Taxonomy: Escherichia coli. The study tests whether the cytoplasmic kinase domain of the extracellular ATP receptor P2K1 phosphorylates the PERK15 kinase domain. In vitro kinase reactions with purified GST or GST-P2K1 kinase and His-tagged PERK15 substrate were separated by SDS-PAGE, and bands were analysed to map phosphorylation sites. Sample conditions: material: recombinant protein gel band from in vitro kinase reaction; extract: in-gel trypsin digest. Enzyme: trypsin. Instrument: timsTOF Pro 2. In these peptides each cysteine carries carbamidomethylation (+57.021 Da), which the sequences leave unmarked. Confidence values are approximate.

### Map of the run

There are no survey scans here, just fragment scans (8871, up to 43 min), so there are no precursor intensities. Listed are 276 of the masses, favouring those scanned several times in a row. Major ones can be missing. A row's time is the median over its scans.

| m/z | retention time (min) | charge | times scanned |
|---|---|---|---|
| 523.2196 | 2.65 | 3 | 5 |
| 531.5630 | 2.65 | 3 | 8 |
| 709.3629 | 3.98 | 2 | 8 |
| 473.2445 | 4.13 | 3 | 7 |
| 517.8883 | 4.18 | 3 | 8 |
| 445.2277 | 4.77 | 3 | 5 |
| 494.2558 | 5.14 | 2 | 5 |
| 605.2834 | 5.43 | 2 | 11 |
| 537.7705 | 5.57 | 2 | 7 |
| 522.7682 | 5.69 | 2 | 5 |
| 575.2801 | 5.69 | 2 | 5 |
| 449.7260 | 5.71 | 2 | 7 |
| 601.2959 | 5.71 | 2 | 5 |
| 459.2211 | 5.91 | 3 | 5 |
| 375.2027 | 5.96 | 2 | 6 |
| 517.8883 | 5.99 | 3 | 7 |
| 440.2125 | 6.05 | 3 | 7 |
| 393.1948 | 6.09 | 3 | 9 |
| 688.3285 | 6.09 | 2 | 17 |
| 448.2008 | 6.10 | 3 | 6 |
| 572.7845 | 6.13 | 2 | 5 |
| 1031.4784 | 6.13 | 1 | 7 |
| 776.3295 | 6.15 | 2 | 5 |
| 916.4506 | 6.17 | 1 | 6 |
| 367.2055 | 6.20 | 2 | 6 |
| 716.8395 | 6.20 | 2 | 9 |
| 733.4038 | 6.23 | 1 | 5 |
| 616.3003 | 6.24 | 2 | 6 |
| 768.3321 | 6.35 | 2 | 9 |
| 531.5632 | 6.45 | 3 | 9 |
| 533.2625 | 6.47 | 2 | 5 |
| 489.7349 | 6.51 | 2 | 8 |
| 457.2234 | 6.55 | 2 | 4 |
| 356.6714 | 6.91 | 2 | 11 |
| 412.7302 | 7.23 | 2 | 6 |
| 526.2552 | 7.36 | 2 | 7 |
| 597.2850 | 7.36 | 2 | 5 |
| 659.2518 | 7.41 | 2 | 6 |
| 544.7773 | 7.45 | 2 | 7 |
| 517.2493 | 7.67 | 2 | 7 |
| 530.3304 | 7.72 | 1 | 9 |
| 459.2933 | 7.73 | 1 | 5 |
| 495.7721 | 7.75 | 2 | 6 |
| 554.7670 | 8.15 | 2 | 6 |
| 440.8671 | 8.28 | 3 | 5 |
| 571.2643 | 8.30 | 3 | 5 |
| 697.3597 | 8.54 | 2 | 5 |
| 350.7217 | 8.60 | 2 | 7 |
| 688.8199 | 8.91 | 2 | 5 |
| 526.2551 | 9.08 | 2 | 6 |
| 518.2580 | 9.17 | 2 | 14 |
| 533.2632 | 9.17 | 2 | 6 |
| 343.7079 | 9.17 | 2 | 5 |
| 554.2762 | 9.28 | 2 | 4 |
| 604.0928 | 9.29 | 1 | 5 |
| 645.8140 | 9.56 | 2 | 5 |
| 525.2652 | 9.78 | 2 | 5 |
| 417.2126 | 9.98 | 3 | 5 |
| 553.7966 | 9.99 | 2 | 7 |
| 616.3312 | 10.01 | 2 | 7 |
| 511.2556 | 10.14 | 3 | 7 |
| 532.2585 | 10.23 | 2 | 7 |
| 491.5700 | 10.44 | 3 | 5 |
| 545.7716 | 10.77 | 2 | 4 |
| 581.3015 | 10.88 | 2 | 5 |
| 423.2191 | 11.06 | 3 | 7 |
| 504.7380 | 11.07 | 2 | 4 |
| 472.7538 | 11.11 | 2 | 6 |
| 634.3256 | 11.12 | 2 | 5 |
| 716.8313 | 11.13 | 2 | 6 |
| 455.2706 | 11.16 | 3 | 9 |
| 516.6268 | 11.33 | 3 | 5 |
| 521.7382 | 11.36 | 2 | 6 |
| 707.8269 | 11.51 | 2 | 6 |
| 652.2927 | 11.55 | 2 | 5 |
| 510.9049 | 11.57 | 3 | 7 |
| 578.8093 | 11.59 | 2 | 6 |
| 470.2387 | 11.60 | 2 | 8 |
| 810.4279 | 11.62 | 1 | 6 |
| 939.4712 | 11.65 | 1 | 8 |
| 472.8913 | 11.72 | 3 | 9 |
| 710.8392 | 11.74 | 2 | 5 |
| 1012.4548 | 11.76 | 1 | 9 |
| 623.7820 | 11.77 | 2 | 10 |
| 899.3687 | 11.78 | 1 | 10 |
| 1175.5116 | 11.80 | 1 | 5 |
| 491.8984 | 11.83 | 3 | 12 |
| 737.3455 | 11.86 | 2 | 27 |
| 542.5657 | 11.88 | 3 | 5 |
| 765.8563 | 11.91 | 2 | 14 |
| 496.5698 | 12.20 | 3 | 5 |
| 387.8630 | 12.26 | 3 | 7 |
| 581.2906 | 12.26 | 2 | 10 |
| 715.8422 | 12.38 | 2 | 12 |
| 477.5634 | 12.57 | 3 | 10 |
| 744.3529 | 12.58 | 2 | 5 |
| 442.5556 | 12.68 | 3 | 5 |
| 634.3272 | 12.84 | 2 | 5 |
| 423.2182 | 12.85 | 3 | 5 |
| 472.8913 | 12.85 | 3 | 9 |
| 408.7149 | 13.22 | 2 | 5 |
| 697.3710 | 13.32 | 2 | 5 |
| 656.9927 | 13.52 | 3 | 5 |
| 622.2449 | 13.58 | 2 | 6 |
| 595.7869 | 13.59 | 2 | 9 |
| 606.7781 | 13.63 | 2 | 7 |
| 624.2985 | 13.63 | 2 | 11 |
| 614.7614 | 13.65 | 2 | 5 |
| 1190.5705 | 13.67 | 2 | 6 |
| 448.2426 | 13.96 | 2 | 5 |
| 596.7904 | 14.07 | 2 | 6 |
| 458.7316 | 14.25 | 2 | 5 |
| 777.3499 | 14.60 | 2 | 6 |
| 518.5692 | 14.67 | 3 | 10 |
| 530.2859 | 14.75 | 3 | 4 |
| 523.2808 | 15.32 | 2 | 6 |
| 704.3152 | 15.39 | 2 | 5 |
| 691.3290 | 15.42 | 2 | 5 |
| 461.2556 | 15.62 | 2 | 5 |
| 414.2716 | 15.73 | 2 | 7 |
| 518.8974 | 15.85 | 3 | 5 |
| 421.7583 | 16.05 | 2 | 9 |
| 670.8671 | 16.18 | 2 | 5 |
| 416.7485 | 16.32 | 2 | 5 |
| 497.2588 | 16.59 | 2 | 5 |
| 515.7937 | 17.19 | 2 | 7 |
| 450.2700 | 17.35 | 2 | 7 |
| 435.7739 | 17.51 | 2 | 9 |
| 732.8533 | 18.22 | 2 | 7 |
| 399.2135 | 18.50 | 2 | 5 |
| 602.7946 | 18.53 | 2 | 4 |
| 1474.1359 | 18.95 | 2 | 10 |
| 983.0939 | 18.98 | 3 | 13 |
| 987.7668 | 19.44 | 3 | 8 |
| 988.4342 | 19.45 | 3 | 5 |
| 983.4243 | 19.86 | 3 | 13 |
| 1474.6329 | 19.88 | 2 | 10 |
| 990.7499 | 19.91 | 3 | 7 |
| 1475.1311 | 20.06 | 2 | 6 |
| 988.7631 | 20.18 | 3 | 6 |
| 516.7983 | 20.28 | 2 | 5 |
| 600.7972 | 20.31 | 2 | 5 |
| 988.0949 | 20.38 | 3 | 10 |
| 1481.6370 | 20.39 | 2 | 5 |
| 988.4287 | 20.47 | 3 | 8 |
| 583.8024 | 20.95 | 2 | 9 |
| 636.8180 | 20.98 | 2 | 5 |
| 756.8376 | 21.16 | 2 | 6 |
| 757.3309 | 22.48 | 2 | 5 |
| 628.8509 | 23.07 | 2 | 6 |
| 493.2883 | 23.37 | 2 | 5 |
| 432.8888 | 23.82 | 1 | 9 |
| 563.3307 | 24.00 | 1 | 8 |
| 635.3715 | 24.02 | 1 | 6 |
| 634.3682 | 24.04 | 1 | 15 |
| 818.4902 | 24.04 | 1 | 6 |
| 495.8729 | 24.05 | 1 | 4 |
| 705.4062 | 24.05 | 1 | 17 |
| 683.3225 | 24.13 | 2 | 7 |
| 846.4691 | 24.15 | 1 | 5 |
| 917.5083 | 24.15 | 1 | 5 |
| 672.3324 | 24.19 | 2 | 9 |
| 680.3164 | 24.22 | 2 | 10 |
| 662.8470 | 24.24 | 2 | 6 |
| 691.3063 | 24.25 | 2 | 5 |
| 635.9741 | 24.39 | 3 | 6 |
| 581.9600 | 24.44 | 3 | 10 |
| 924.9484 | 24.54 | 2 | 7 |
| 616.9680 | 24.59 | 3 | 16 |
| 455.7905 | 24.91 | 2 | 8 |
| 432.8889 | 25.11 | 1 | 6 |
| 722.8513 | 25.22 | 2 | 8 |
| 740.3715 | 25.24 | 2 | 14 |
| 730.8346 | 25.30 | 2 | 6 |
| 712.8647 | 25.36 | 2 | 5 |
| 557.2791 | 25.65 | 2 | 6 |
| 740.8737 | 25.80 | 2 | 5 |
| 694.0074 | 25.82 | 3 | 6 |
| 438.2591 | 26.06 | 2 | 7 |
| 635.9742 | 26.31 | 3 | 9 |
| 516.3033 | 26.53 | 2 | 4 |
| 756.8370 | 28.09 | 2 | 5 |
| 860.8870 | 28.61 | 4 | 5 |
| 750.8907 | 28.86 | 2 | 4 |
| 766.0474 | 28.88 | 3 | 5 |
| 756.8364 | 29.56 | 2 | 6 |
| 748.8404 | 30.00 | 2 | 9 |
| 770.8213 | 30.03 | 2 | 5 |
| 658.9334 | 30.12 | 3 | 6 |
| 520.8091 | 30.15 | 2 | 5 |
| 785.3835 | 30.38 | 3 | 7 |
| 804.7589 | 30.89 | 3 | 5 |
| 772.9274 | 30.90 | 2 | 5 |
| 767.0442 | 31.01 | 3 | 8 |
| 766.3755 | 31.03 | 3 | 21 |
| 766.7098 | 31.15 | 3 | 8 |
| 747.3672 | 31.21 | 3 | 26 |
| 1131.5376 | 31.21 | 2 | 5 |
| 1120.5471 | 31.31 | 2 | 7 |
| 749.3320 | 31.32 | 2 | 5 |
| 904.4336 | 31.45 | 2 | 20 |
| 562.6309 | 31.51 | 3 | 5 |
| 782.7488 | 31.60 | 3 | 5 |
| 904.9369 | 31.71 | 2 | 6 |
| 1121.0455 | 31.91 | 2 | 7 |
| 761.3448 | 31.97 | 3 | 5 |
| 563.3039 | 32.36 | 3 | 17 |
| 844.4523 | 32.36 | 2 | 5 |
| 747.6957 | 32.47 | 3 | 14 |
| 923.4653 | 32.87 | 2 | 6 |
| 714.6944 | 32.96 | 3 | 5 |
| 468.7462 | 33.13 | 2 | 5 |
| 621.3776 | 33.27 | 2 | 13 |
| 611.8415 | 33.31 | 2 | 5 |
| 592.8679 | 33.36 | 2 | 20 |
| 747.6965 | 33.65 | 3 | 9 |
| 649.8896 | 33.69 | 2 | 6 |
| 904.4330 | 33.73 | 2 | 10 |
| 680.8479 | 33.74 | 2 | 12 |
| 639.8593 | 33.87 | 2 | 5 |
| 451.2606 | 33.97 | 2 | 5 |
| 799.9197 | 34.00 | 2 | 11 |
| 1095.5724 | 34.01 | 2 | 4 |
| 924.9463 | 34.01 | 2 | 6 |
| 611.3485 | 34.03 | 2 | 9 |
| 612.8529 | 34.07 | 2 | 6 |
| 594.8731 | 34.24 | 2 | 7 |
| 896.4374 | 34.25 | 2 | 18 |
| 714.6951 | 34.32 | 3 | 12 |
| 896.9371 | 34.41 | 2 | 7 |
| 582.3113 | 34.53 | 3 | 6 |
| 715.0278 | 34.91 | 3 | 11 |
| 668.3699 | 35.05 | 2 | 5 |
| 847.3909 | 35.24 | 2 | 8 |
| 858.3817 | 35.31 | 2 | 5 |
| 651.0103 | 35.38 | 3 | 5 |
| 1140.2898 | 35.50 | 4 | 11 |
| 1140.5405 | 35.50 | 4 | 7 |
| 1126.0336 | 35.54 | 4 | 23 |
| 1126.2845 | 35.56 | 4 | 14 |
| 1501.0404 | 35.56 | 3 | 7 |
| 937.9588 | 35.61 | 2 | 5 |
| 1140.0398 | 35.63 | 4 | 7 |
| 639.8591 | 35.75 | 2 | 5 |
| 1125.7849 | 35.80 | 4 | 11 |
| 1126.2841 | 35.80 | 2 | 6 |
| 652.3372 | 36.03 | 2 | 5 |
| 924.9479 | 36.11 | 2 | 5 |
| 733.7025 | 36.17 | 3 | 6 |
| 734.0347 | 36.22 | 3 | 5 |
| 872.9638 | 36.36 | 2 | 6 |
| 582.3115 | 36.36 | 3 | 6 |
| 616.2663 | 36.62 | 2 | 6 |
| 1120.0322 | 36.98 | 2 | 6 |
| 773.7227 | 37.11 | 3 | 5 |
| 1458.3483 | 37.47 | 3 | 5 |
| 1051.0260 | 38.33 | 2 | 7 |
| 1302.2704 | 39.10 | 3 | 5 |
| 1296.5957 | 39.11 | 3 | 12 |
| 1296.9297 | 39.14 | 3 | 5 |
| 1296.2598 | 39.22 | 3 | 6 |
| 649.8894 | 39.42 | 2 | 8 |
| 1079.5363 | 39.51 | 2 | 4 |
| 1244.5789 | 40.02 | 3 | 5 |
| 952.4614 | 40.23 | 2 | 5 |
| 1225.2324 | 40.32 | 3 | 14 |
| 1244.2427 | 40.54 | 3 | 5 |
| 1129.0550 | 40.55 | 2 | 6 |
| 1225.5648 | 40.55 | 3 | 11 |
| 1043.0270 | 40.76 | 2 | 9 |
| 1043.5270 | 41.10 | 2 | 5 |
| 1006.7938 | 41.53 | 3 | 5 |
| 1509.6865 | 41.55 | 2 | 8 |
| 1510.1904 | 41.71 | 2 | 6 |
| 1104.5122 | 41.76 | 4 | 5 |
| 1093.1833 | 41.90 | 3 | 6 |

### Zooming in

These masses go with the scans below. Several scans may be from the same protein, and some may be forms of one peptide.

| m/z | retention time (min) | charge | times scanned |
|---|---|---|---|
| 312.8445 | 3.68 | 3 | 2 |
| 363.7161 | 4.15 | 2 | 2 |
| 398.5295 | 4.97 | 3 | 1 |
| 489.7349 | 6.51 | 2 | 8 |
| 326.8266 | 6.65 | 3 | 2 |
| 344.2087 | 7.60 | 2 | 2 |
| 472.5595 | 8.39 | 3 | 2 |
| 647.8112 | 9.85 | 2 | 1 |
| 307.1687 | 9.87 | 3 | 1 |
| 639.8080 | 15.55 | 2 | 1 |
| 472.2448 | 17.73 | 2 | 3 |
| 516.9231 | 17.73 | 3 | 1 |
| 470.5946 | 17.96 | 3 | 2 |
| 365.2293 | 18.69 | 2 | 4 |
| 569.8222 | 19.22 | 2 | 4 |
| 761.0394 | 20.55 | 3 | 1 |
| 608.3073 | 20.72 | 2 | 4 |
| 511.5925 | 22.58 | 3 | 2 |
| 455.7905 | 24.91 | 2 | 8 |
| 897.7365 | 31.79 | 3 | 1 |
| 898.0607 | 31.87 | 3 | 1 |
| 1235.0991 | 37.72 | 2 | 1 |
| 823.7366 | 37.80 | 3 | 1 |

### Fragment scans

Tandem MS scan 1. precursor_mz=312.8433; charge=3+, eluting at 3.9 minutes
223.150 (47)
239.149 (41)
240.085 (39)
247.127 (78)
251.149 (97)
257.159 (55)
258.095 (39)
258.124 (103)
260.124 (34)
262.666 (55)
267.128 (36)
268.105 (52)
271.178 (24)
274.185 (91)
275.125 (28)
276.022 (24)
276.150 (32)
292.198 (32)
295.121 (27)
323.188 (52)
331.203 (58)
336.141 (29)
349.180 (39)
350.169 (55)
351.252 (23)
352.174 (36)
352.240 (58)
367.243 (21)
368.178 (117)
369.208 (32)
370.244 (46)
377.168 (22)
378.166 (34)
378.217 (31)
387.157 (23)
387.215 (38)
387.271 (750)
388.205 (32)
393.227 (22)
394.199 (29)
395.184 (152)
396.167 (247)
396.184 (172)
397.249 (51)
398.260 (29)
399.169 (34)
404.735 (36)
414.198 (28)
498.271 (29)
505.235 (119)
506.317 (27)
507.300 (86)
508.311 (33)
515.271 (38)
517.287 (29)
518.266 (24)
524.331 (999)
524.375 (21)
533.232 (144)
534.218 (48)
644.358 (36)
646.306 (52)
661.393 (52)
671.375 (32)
Peptide: QFHHLVR
Estimated probability: 0.99
Identified fragments: 274.185 is y2+; 387.271 is y3+; 524.331 is y4+; 262.666 is y4++; 661.393 is y5+; 331.203 is y5++; 404.735 is y6++; 257.159 is y2-NH3+; 370.244 is y3-NH3+; 506.317 is y4-H2O+; 507.300 is y4-NH3+; 644.358 is y5-NH3+; 258.124 is b2-H2O+; 395.184 is b3-H2O+; 396.167 is b3-NH3+; 533.232 is b4-NH3+; 646.306 is b5-NH3+; 251.149 is HL internal; 275.125 is HH internal

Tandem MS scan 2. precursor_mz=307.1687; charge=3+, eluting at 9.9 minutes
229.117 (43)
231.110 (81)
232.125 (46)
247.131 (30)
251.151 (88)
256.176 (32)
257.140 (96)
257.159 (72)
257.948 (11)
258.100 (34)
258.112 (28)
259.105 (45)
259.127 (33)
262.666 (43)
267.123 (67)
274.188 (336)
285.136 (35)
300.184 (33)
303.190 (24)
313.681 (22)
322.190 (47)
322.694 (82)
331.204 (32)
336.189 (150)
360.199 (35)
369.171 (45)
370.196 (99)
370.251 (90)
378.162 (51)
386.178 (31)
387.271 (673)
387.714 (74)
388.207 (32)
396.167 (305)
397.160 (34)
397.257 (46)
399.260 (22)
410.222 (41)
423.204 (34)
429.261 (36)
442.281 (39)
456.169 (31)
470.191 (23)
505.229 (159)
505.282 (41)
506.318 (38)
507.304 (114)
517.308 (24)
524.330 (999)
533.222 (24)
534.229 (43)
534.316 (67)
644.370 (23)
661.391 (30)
Against scan 1, the neutral mass is about 17.02 Da lighter. The peaks in common include that scan's y2+, y3+, y4+, y4++, y5+ and y5++.
Peptide: [Gln->pyro-Glu]-QFHHLVR
Estimated probability: 0.95
Identified fragments: 274.188 is y2+; 387.271 is y3+; 524.330 is y4+; 262.666 is y4++; 661.391 is y5+; 331.204 is y5++; 259.105 is b2+; 396.167 is b3+; 533.222 is b4+; 256.176 is y2-H2O+; 257.159 is y2-NH3+; 370.251 is y3-NH3+; 506.318 is y4-H2O+; 507.304 is y4-NH3+; 644.370 is y5-NH3+; 378.162 is b3-H2O+; 258.112 is b4-H2O++; 231.110 is a2+; 505.229 is a4+; 251.151 is HL internal; 257.140 is FH-CO internal; 285.136 is FH internal; 388.207 is HHL internal

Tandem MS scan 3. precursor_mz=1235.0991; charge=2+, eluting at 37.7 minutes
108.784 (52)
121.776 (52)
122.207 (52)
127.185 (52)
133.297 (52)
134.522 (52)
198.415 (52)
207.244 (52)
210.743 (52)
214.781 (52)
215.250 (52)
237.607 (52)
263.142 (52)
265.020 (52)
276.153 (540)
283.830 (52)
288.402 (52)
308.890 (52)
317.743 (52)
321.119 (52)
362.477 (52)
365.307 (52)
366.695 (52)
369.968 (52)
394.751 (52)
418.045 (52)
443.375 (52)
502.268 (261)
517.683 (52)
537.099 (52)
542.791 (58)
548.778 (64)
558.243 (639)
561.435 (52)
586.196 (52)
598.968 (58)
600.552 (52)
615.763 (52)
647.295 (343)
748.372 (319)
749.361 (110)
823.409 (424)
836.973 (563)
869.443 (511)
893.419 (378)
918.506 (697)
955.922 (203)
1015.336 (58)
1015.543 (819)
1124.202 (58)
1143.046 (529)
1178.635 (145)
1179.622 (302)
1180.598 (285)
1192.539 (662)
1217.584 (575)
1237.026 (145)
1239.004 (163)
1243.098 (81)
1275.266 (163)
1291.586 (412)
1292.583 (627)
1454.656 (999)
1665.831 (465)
Peptide: [Gln->pyro-Glu]-QLGHEVTGSDANVYPPMSTLLEK
Estimated probability: 0.90
Identified fragments: 276.153 is y2+; 918.506 is y8+; 1015.543 is y9+; 1178.635 is y10+; 748.372 is b7+; 1192.539 is b12+; 1291.586 is b13+; 1454.656 is b14+; 1292.583 is b13+ isotope

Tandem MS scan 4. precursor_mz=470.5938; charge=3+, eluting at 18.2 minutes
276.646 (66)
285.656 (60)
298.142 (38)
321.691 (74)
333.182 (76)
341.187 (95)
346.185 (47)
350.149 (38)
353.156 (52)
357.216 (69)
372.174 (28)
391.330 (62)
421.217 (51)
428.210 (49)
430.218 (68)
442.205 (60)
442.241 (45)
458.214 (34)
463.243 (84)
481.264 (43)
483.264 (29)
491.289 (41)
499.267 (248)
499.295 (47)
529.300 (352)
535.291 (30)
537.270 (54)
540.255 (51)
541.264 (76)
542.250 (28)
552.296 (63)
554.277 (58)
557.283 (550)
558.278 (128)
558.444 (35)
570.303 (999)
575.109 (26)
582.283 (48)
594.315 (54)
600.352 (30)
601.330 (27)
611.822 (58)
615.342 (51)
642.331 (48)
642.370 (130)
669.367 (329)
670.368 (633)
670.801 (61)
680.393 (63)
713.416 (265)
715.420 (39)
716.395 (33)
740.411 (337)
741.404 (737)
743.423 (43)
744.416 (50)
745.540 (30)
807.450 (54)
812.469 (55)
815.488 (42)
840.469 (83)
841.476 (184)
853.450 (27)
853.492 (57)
Peptide: DRWVLAVAGTHGK
Estimated probability: 0.99
Identified fragments: 341.187 is y3+; 442.241 is y4+; 499.267 is y5+; 570.303 is y6+; 285.656 is y6++; 669.367 is y7+; 740.411 is y8+; 853.492 is y9+; 458.214 is b3+; 557.283 is b4+; 670.368 is b5+; 741.404 is b6+; 840.469 is b7+; 535.291 is b10++; 552.296 is y6-H2O+; 276.646 is y6-H2O++; 540.255 is b4-NH3+; 430.218 is a3+; 642.370 is a5+; 353.156 is GTHG internal

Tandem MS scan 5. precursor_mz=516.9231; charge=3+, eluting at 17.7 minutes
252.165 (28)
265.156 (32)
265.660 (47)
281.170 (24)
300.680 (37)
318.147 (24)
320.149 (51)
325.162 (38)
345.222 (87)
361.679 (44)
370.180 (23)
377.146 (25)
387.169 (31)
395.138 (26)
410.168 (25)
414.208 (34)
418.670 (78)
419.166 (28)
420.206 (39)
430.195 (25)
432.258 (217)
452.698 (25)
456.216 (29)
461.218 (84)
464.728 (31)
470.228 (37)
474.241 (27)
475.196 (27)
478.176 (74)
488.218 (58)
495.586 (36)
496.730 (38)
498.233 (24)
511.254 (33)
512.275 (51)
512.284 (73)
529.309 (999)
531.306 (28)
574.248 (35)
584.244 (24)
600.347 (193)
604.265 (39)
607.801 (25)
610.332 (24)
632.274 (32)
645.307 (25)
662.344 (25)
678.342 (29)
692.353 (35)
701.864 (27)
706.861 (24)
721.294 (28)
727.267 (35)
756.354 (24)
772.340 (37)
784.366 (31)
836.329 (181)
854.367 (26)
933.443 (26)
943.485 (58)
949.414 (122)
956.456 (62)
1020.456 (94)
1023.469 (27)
Peptide: M[Oxidation]GICKDDLAPSLGR
Estimated probability: 0.99
Identified fragments: 345.222 is y3+; 432.258 is y4+; 529.309 is y5+; 265.156 is y5++; 600.347 is y6+; 300.680 is y6++; 943.485 is y9+; 318.147 is b3+; 478.176 is b4+; 721.294 is b6+; 836.329 is b7+; 418.670 is b7++; 949.414 is b8+; 1020.456 is b9+; 512.284 is y5-NH3+; 607.801 is y11-NH3++; 692.353 is y13-H2O++; 956.456 is b9-CH4SO+; 495.586 is precursor-CH4SO+++; 511.254 is precursor-NH3+++

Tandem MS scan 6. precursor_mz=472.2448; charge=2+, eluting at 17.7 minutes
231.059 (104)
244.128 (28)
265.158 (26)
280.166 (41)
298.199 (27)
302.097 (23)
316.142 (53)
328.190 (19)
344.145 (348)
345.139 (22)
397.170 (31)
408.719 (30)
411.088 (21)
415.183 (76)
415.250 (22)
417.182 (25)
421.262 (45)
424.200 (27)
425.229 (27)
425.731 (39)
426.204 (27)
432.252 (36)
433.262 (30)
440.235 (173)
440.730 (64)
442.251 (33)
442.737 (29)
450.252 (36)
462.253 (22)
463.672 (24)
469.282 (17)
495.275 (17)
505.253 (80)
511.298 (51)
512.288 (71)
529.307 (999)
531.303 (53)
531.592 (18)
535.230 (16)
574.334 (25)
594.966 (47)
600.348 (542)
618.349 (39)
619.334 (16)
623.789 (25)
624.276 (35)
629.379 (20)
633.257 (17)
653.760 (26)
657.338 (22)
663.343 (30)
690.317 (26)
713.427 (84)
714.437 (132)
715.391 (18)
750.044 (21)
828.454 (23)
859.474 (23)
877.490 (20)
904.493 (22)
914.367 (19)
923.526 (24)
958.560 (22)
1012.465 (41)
Against scan 5, this peptide measures about 605.27 Da lighter. The peaks in common include scan 5's y4+, y5+, y5++ and y6+. Shifted by that mass: scan 5's b7+ to 231.059 (b2+ here), b8+ to 344.145 (b3+ here), b9+ to 415.183 (b4+ here).
Peptide: DDLAPSLGR
Estimated probability: 0.99
Identified fragments: 432.252 is y4+; 529.307 is y5+; 265.158 is y5++; 600.348 is y6+; 713.427 is y7+; 828.454 is y8+; 231.059 is b2+; 344.145 is b3+; 415.183 is b4+; 511.298 is y5-H2O+; 512.288 is y5-NH3+; 397.170 is b4-H2O+

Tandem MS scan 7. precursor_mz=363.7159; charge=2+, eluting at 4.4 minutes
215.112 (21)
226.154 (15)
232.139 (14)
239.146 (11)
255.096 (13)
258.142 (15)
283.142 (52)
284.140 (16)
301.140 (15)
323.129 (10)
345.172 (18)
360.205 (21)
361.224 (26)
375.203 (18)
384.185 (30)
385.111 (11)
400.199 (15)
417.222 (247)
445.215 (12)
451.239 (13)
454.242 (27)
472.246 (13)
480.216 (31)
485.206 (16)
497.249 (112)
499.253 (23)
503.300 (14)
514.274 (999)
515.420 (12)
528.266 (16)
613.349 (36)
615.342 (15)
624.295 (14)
Peptide: IVPGQGR
Estimated probability: 0.99
Identified fragments: 232.139 is y2+; 360.205 is y3+; 417.222 is y4+; 514.274 is y5+; 613.349 is y6+; 215.112 is y2-NH3+; 400.199 is y4-NH3+; 497.249 is y5-NH3+; 283.142 is PGQ internal

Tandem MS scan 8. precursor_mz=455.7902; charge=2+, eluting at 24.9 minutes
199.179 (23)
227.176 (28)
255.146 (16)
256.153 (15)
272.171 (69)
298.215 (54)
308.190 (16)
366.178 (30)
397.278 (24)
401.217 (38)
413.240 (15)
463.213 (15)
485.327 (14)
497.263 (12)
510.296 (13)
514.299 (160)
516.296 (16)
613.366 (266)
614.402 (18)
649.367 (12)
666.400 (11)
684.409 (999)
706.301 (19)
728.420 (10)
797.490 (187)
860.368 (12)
Peptide: IIAVLEPR
Estimated probability: 0.99
Identified fragments: 272.171 is y2+; 401.217 is y3+; 514.299 is y4+; 613.366 is y5+; 684.409 is y6+; 797.490 is y7+; 227.176 is b2+; 298.215 is b3+; 397.278 is b4+; 255.146 is y2-NH3+; 497.263 is y4-NH3+; 666.400 is y6-H2O+; 199.179 is a2+; 413.240 is AVLE internal

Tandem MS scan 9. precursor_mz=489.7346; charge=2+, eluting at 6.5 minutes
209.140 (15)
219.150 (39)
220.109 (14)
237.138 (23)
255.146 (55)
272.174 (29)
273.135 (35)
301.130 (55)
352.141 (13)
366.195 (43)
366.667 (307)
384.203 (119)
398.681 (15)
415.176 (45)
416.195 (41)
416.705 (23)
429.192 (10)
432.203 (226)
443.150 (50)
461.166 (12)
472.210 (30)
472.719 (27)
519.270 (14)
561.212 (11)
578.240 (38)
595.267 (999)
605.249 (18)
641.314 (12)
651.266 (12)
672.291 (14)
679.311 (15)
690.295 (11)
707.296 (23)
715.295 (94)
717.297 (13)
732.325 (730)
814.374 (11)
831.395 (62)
Peptide: FVHYCPR
Estimated probability: 0.99
Identified fragments: 272.174 is y2+; 432.203 is y3+; 595.267 is y4+; 732.325 is y5+; 366.667 is y5++; 831.395 is y6+; 384.203 is b3+; 707.296 is b5+; 255.146 is y2-NH3+; 415.176 is y3-NH3+; 578.240 is y4-NH3+; 715.295 is y5-NH3+; 814.374 is y6-NH3+; 366.195 is b3-H2O+; 219.150 is a2+; 273.135 is HY-CO internal; 301.130 is HY internal

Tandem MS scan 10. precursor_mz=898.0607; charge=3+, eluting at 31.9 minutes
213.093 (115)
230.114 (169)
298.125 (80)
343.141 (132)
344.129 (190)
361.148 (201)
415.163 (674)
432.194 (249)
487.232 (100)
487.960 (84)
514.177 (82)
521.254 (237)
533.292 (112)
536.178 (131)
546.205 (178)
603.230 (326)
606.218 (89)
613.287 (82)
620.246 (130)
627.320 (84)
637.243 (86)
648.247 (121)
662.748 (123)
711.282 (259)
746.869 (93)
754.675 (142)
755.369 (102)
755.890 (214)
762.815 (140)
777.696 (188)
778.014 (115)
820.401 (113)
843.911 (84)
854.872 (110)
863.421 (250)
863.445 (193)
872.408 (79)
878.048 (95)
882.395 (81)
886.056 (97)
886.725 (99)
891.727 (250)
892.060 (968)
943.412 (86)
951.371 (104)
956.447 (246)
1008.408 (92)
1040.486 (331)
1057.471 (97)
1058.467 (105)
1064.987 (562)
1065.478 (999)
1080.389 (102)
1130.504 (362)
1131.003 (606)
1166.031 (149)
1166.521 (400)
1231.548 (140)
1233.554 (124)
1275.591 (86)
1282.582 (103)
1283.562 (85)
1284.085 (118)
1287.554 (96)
Peptide: QTMAMGCWSEQELVGEQGHWQAK as its M+1 isotope
Estimated probability: 0.90
Identified fragments: 1040.486 is y9+; 755.369 is y13++; 863.421 is y15++; 956.447 is y16++; 1064.987 is y18++; 1130.504 is y19++; 1166.031 is y20++; 1231.548 is y21++; 230.114 is b2+; 361.148 is b3+; 432.194 is b4+; 620.246 is b6+; 746.869 is y13-NH3++; 343.141 is b3-H2O+; 344.129 is b3-NH3+; 415.163 is b4-NH3+; 546.205 is b5-NH3+; 603.230 is b6-NH3+; 891.727 is precursor-H2O+++; 892.060 is precursor-NH3+++; 1131.003 is y19++ isotope

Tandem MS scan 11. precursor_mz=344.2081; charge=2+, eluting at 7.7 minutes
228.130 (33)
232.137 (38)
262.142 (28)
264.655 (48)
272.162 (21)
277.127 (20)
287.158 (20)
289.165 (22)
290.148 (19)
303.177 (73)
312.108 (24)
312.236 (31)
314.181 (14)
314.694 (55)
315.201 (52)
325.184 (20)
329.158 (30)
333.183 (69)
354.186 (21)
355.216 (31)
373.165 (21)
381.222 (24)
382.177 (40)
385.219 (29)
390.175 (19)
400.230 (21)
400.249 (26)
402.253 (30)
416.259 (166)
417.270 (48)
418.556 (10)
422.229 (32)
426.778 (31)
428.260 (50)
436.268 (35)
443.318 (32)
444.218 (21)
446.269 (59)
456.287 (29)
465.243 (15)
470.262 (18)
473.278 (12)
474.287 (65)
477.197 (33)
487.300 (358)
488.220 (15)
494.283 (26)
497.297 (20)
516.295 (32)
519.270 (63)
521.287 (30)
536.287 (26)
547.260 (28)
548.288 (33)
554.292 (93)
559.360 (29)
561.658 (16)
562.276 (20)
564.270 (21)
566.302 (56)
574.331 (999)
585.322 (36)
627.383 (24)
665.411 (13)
Peptide: LSALAGR
Estimated probability: 0.90
Identified fragments: 232.137 is y2+; 303.177 is y3+; 416.259 is y4+; 487.300 is y5+; 574.331 is y6+; 272.162 is b3+; 456.287 is b5+

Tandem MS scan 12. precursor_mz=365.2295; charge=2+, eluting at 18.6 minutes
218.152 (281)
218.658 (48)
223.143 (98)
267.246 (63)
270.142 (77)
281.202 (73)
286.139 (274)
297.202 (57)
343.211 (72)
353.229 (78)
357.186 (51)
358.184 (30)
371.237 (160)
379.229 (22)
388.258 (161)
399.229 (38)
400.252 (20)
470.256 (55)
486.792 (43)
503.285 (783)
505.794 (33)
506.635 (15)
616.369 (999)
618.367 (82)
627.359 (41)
Peptide: LLDGLAK
Estimated probability: 0.99
Identified fragments: 218.152 is y2+; 388.258 is y4+; 503.285 is y5+; 616.369 is y6+; 399.229 is b4+; 371.237 is y4-NH3+

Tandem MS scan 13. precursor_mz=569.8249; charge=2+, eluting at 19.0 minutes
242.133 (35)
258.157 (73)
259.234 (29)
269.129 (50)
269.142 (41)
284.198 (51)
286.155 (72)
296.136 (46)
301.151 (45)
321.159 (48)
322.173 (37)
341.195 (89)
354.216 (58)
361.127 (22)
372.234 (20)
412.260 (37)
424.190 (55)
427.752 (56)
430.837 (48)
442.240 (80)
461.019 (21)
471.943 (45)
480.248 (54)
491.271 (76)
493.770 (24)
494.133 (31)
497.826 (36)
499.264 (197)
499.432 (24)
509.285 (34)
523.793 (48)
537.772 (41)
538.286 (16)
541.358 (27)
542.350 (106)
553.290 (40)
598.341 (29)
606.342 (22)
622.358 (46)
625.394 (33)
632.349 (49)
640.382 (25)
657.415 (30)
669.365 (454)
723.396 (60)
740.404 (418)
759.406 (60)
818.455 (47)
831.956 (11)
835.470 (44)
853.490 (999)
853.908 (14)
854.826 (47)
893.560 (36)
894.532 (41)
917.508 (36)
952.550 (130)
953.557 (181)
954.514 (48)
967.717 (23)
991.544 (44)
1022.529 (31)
Against scan 4, this peptide measures about 271.12 Da lighter. Shared peaks include that scan's y3+, y4+, y5+, y7+, y8+ and y9+. Shifted by that mass: scan 4's b4+ to 286.155 (b2+ here).
Peptide: WVLAVAGTHGK
Estimated probability: 0.99
Identified fragments: 341.195 is y3+; 442.240 is y4+; 499.264 is y5+; 669.365 is y7+; 740.404 is y8+; 853.490 is y9+; 952.550 is y10+; 286.155 is b2+; 640.382 is b6+; 835.470 is y9-H2O+; 917.508 is b9-H2O+; 258.157 is a2+; 284.198 is VLA internal; 296.136 is GTH internal

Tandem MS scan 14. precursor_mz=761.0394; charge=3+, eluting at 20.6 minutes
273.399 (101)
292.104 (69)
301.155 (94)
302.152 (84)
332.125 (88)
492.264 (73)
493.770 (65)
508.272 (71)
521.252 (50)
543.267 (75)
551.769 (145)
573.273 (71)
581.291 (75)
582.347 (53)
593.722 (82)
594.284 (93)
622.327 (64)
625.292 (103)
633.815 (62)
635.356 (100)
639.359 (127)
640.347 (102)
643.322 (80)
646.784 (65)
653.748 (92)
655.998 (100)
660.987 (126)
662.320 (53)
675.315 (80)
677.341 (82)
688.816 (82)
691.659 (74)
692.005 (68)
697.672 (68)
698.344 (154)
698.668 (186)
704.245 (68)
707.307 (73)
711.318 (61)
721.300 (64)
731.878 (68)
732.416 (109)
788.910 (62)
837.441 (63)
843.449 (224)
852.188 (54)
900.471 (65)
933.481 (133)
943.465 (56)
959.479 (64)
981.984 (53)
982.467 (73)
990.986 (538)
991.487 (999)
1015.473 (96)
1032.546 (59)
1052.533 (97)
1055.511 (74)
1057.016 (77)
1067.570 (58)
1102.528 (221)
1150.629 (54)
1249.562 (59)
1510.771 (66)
Peptide: TAQPGDHILVM[Oxidation]SN[Deamidated]GGFGGIHQK
Estimated probability: 0.90
Identified fragments: 582.347 is y5+; 639.359 is y6+; 843.449 is y8+; 900.471 is y9+; 1102.528 is y11+; 551.769 is y11++; 1249.562 is y12+; 625.292 is y12++; 990.986 is y19++; 301.155 is b3+; 707.307 is b7+; 933.481 is b9+; 1032.546 is b10+; 633.815 is b12++; 622.327 is y6-NH3+; 981.984 is y19-H2O++; 982.467 is y19-NH3++; 508.272 is b10-NH3++; 581.291 is b11-H2O++; 711.318 is b14-NH3++; 991.487 is y19++ isotope

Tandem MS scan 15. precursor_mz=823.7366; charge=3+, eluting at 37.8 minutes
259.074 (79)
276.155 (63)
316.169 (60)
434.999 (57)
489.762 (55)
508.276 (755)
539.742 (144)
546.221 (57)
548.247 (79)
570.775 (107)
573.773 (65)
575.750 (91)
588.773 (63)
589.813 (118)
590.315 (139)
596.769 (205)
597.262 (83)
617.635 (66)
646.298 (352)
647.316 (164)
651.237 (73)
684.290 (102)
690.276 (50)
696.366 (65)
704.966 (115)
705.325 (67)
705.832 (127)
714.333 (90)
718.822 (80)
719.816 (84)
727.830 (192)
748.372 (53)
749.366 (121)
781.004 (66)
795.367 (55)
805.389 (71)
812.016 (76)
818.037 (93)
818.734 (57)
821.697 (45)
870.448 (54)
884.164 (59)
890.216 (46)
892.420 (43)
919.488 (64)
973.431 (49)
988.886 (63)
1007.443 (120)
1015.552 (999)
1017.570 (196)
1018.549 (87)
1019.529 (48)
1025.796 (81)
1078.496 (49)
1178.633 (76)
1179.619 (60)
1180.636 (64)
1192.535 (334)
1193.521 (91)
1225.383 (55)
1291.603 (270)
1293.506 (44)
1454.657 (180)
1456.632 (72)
The same neutral mass as scan 3, at another charge and at about the same time. Shared peaks include scan 3's b7+, b12+, b13+, b14+, y2+, y9+ and y10+.
Peptide: [Gln->pyro-Glu]-QLGHEVTGSDANVYPPMSTLLEK
Estimated probability: 0.99
Identified fragments: 276.155 is y2+; 1015.552 is y9+; 508.276 is y9++; 1178.633 is y10+; 589.813 is y10++; 696.366 is y12++; 548.247 is b5+; 647.316 is b6+; 748.372 is b7+; 805.389 is b8+; 892.420 is b9+; 1007.443 is b10+; 1078.496 is b11+; 539.742 is b11++; 1192.535 is b12+; 596.769 is b12++; 1291.603 is b13+; 646.298 is b13++; 1454.657 is b14+; 727.830 is b14++; 718.822 is b14-H2O++; 590.315 is y10++ isotope

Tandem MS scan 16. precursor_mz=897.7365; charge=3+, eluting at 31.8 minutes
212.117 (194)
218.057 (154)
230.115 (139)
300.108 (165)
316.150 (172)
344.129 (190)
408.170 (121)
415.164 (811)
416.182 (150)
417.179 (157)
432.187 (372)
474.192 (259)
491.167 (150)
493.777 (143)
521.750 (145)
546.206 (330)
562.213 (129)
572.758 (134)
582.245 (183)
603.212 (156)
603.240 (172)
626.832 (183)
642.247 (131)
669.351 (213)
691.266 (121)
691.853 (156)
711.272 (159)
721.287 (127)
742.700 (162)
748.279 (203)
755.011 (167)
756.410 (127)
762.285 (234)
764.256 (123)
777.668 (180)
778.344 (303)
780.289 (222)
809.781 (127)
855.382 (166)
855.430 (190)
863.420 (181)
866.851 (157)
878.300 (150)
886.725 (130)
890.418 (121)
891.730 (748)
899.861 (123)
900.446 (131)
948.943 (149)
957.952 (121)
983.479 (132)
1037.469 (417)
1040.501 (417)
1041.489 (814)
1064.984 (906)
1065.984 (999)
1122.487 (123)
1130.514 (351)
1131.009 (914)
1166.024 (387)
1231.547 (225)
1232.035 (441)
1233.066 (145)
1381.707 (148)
Peptide: QTMAMGCWSEQELVGEQGHWQAK
Estimated probability: 0.99
Identified fragments: 669.351 is y5+; 983.479 is y8+; 1040.501 is y9+; 626.832 is y11++; 1381.707 is y12+; 863.420 is y15++; 1064.984 is y18++; 1130.514 is y19++; 1166.024 is y20++; 1231.547 is y21++; 230.115 is b2+; 432.187 is b4+; 780.289 is b7+; 344.129 is b3-NH3+; 415.164 is b4-NH3+; 546.206 is b5-NH3+; 603.240 is b6-NH3+; 762.285 is b7-H2O+; 891.730 is precursor-H2O+++; 1131.009 is y19++ isotope

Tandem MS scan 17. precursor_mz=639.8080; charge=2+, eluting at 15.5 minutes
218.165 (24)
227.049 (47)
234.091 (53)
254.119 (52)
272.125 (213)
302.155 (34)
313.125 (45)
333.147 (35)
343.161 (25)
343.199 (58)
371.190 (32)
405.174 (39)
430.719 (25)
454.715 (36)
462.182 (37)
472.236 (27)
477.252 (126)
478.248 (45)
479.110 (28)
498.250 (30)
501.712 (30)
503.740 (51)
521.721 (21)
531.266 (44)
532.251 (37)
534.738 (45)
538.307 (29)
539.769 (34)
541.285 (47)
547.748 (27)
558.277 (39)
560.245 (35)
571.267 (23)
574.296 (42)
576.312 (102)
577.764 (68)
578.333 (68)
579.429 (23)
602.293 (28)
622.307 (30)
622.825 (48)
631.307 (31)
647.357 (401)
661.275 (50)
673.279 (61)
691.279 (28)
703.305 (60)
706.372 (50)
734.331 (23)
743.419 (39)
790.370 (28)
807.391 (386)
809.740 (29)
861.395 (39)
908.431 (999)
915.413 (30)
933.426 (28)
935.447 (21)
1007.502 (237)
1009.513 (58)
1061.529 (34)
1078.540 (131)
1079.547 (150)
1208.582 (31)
Peptide: AEAVTCAVMQAK
Estimated probability: 0.90
Identified fragments: 477.252 is y4+; 576.312 is y5+; 647.357 is y6+; 807.391 is y7+; 908.431 is y8+; 454.715 is y8++; 1007.502 is y9+; 1078.540 is y10+; 539.769 is y10++; 272.125 is b3+; 371.190 is b4+; 472.236 is b5+; 703.305 is b7+; 933.426 is b9+; 790.370 is y7-NH3+; 1061.529 is y10-NH3+; 531.266 is y10-NH3++; 915.413 is b9-H2O+; 343.199 is a4+; 631.307 is precursor-NH3++; 302.155 is AVM internal; 462.182 is CAVM internal; 1079.547 is y10+ isotope

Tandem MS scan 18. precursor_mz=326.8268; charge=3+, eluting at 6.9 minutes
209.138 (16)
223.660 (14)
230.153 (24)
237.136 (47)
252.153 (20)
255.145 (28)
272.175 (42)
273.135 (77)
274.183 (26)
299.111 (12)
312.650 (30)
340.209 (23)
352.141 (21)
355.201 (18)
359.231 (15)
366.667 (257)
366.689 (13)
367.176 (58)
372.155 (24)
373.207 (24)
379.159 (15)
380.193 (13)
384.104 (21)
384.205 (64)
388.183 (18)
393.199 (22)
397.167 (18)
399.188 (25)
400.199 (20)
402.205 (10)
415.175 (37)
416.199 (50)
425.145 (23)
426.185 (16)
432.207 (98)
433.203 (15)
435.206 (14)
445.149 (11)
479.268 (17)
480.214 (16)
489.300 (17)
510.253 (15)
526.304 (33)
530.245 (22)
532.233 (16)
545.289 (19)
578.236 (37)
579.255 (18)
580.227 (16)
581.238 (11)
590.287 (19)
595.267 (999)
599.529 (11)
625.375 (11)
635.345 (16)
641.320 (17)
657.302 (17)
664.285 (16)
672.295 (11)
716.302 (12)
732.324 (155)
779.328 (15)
Same neutral mass as scan 9, in a different charge state and at about the same time. Shared peaks include scan 9's b3+, y2+, y3+, y4+, y5+ and y5++.
Peptide: FVHYCPR
Estimated probability: 0.99
Identified fragments: 272.175 is y2+; 432.207 is y3+; 595.267 is y4+; 732.324 is y5+; 366.667 is y5++; 416.199 is y6++; 384.205 is b3+; 255.145 is y2-NH3+; 415.175 is y3-NH3+; 578.236 is y4-NH3+; 209.138 is VH-CO internal; 237.136 is VH internal; 400.199 is VHY internal

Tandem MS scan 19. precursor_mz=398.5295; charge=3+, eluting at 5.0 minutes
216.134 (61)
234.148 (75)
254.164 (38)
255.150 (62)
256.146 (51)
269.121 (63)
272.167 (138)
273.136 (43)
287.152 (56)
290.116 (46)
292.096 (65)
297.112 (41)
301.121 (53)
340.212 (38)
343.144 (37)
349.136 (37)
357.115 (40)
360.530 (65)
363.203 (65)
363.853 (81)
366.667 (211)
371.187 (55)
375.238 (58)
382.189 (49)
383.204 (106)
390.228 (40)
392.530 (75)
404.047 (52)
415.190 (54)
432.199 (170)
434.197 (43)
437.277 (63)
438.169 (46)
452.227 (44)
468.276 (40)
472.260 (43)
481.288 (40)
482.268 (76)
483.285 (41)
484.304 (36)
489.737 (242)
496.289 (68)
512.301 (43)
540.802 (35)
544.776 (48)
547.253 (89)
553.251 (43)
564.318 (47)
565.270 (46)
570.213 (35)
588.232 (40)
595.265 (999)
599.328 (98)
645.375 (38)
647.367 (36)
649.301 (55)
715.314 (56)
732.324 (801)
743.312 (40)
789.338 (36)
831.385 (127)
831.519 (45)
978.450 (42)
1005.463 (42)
Against scan 18, the neutral mass is about 215.11 Da heavier. Shared peaks include scan 18's y2+, y3+, y4+, y5+ and y5++.
Peptide: SKFVHYCPR
Estimated probability: 0.90
Identified fragments: 272.167 is y2+; 432.199 is y3+; 595.265 is y4+; 732.324 is y5+; 366.667 is y5++; 831.385 is y6+; 978.450 is y7+; 489.737 is y7++; 216.134 is b2+; 363.203 is b3+; 599.328 is b5+; 255.150 is y2-NH3+; 392.530 is precursor-H2O+++; 375.238 is KFV internal; 512.301 is KFVH internal

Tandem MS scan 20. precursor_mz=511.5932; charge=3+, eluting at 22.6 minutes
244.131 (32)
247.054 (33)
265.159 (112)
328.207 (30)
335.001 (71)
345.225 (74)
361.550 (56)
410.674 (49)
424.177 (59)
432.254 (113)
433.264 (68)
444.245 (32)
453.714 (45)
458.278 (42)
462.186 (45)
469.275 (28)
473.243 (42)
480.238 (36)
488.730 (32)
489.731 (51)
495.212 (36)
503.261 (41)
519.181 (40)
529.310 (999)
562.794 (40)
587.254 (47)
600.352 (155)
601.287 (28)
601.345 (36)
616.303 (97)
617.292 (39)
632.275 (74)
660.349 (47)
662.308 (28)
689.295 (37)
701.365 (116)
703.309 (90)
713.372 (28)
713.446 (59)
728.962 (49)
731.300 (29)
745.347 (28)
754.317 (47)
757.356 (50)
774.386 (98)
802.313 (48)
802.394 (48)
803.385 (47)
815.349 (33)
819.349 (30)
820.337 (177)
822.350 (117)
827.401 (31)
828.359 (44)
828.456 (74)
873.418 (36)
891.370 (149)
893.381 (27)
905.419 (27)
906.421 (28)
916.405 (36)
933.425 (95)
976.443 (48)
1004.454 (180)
Relative to scan 5, the neutral mass is about 15.99 Da lighter. Shared peaks include scan 5's y3+, y4+, y5+, y5++ and y6+. Moved by the same mass, divided by the ion's charge: that scan's b4+ to 462.186, b7+ to 820.337, b7++ to 410.674, b8+ to 933.425, b9+ to 1004.454.
Peptide: MGICKDDLAPSLGR
Estimated probability: 0.99
Identified fragments: 345.225 is y3+; 432.254 is y4+; 529.310 is y5+; 265.159 is y5++; 600.352 is y6+; 828.456 is y8+; 616.303 is y11++; 701.365 is y13++; 462.186 is b4+; 820.337 is b7+; 410.674 is b7++; 933.425 is b8+; 1004.454 is b9+; 802.313 is b7-H2O+; 916.405 is b8-NH3+; 905.419 is a8+; 244.131 is KD internal; 906.421 is a8+ isotope

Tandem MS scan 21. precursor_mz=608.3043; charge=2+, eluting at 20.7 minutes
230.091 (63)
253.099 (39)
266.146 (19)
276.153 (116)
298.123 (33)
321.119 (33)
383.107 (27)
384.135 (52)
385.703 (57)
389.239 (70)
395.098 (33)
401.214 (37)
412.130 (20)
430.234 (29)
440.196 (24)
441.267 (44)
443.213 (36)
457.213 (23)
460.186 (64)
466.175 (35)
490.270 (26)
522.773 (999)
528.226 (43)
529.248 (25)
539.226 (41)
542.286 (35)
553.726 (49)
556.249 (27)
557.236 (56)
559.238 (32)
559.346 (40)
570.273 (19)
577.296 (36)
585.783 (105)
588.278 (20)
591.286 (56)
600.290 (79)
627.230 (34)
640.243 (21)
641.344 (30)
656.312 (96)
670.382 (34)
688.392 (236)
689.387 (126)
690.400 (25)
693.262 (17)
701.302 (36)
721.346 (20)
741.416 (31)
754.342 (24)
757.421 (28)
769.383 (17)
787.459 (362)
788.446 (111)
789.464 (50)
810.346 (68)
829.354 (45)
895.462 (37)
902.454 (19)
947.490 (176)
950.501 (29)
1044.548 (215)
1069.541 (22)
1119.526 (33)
Peptide: GNPCVEAVLEK
Estimated probability: 0.99
Identified fragments: 276.153 is y2+; 389.239 is y3+; 559.346 is y5+; 688.392 is y6+; 787.459 is y7+; 947.490 is y8+; 1044.548 is y9+; 522.773 is y9++; 528.226 is b5+; 670.382 is y6-H2O+; 412.130 is b4-NH3+; 640.243 is b6-NH3+; 810.346 is b8-NH3+; 460.186 is CVEA internal; 656.312 is PCVEAV internal

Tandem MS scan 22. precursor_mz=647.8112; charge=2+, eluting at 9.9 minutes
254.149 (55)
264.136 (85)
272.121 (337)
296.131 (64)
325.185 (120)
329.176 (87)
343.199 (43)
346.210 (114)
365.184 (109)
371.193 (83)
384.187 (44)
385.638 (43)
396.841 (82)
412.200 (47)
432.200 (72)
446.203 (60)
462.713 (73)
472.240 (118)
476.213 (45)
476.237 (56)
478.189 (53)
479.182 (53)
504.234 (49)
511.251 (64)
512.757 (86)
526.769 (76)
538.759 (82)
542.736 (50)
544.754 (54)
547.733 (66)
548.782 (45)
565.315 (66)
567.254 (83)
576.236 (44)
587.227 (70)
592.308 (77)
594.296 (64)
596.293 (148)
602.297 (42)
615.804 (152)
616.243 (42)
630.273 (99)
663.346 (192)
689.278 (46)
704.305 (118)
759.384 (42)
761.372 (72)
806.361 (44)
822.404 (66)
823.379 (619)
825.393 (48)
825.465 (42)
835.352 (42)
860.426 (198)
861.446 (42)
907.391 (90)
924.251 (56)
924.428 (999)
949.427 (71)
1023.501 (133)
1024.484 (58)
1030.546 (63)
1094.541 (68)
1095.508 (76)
Against scan 17, this peptide measures about 16.01 Da heavier. Recurring here: scan 17's b3+, b4+ and b5+. Moved by the same mass, divided by the ion's charge: scan 17's b9+ to 949.427, y5+ to 592.308, y7+ to 823.379, y8+ to 924.428, y8++ to 462.713.
Peptide: AEAVTCAVM[Oxidation]QAK
Estimated probability: 0.99
Identified fragments: 346.210 is y3+; 592.308 is y5+; 663.346 is y6+; 823.379 is y7+; 412.200 is y7++; 924.428 is y8+; 462.713 is y8++; 1023.501 is y9+; 1094.541 is y10+; 272.121 is b3+; 371.193 is b4+; 472.240 is b5+; 949.427 is b9+; 329.176 is y3-NH3+; 476.213 is y4-NH3+; 759.384 is y7-CH4SO+; 806.361 is y7-NH3+; 860.426 is y8-CH4SO+; 907.391 is y8-NH3+; 538.759 is y10-H2O++; 343.199 is a4+

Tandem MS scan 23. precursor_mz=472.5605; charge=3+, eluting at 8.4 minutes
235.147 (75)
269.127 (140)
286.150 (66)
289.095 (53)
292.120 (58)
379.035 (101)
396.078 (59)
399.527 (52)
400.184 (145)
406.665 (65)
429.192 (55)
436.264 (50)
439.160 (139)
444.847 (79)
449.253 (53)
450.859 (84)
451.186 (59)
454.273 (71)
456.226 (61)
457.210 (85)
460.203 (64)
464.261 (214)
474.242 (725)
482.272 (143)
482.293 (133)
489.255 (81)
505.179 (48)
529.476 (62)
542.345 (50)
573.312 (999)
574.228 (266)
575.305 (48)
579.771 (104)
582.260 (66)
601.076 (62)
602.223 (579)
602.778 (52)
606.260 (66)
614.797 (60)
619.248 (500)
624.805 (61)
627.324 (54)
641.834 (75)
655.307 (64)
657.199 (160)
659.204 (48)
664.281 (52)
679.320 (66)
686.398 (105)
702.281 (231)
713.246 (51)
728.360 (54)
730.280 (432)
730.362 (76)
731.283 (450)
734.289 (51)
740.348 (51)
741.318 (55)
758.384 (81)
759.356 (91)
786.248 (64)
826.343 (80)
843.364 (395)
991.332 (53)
Peptide: GHEDYQIVGNQR
Estimated probability: 0.90
Identified fragments: 474.242 is y4+; 573.312 is y5+; 686.398 is y6+; 439.160 is b4+; 602.223 is b5+; 730.280 is b6+; 843.364 is b7+; 286.150 is y2-NH3+; 457.210 is y4-NH3+; 602.778 is y10-NH3++; 713.246 is b6-NH3+; 826.343 is b7-NH3+; 574.228 is a5+; 702.281 is a6+

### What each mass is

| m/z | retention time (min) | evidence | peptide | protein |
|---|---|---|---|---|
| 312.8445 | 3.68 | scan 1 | QFHHLVR | mpl |
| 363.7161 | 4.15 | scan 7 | IVPGQGR | mpl |
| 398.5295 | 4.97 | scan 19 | SKFVHYCPR | mpl |
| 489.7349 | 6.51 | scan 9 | FVHYCPR | mpl |
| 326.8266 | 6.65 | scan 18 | FVHYCPR | mpl |
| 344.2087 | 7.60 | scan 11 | LSALAGR | murE |
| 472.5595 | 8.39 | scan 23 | GHEDYQIVGNQR | murE |
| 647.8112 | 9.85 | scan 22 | AEAVTCAVM[Oxidation]QAK | murE |
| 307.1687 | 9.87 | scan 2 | [Gln->pyro-Glu]-QFHHLVR | mpl |
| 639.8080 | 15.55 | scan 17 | AEAVTCAVMQAK | murE |
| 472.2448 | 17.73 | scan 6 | DDLAPSLGR | mpl |
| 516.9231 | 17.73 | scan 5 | M[Oxidation]GICKDDLAPSLGR | mpl |
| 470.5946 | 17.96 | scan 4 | DRWVLAVAGTHGK | mpl |
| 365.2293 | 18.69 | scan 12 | LLDGLAK | mpl |
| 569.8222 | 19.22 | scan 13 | WVLAVAGTHGK | mpl |
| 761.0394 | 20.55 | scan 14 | TAQPGDHILVM[Oxidation]SN[Deamidated]GGFGGIHQK | mpl |
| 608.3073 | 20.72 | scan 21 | GNPCVEAVLEK | mpl |
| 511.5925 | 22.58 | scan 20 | MGICKDDLAPSLGR | mpl |
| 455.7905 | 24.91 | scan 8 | IIAVLEPR | mpl |
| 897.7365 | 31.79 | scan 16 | QTMAMGCWSEQELVGEQGHWQAK | mpl |
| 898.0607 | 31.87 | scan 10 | QTMAMGCWSEQELVGEQGHWQAK as its M+1 isotope | mpl |
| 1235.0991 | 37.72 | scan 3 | [Gln->pyro-Glu]-QLGHEVTGSDANVYPPMSTLLEK | mpl |
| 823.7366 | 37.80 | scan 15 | [Gln->pyro-Glu]-QLGHEVTGSDANVYPPMSTLLEK | mpl |

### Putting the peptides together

- Scans 1, 2, 3, 4, 5, 6, 7, 8, 9, 10, 12, 13, 14, 15, 16, 18, 19, 20 and 21: 14 peptides of UDP-N-acetylmuramate--L-alanyl-gamma-D-glutamyl-meso-2,6-diaminoheptandioate ligase (mpl, P37773). These scans cover residues 22-44, 74-84, 102-114, 171-179, 203-216, 228-250, 354-361, 367-380 and 423-451 of its 457 residues.
- Scans 11, 17, 22 and 23: 3 peptides of UDP-N-acetylmuramoyl-L-alanyl-D-glutamate--2,6-diaminopimelate ligase (murE, Q8X9Z2). These scans cover residues 94-100, 445-456 and 467-478 of its 495 residues.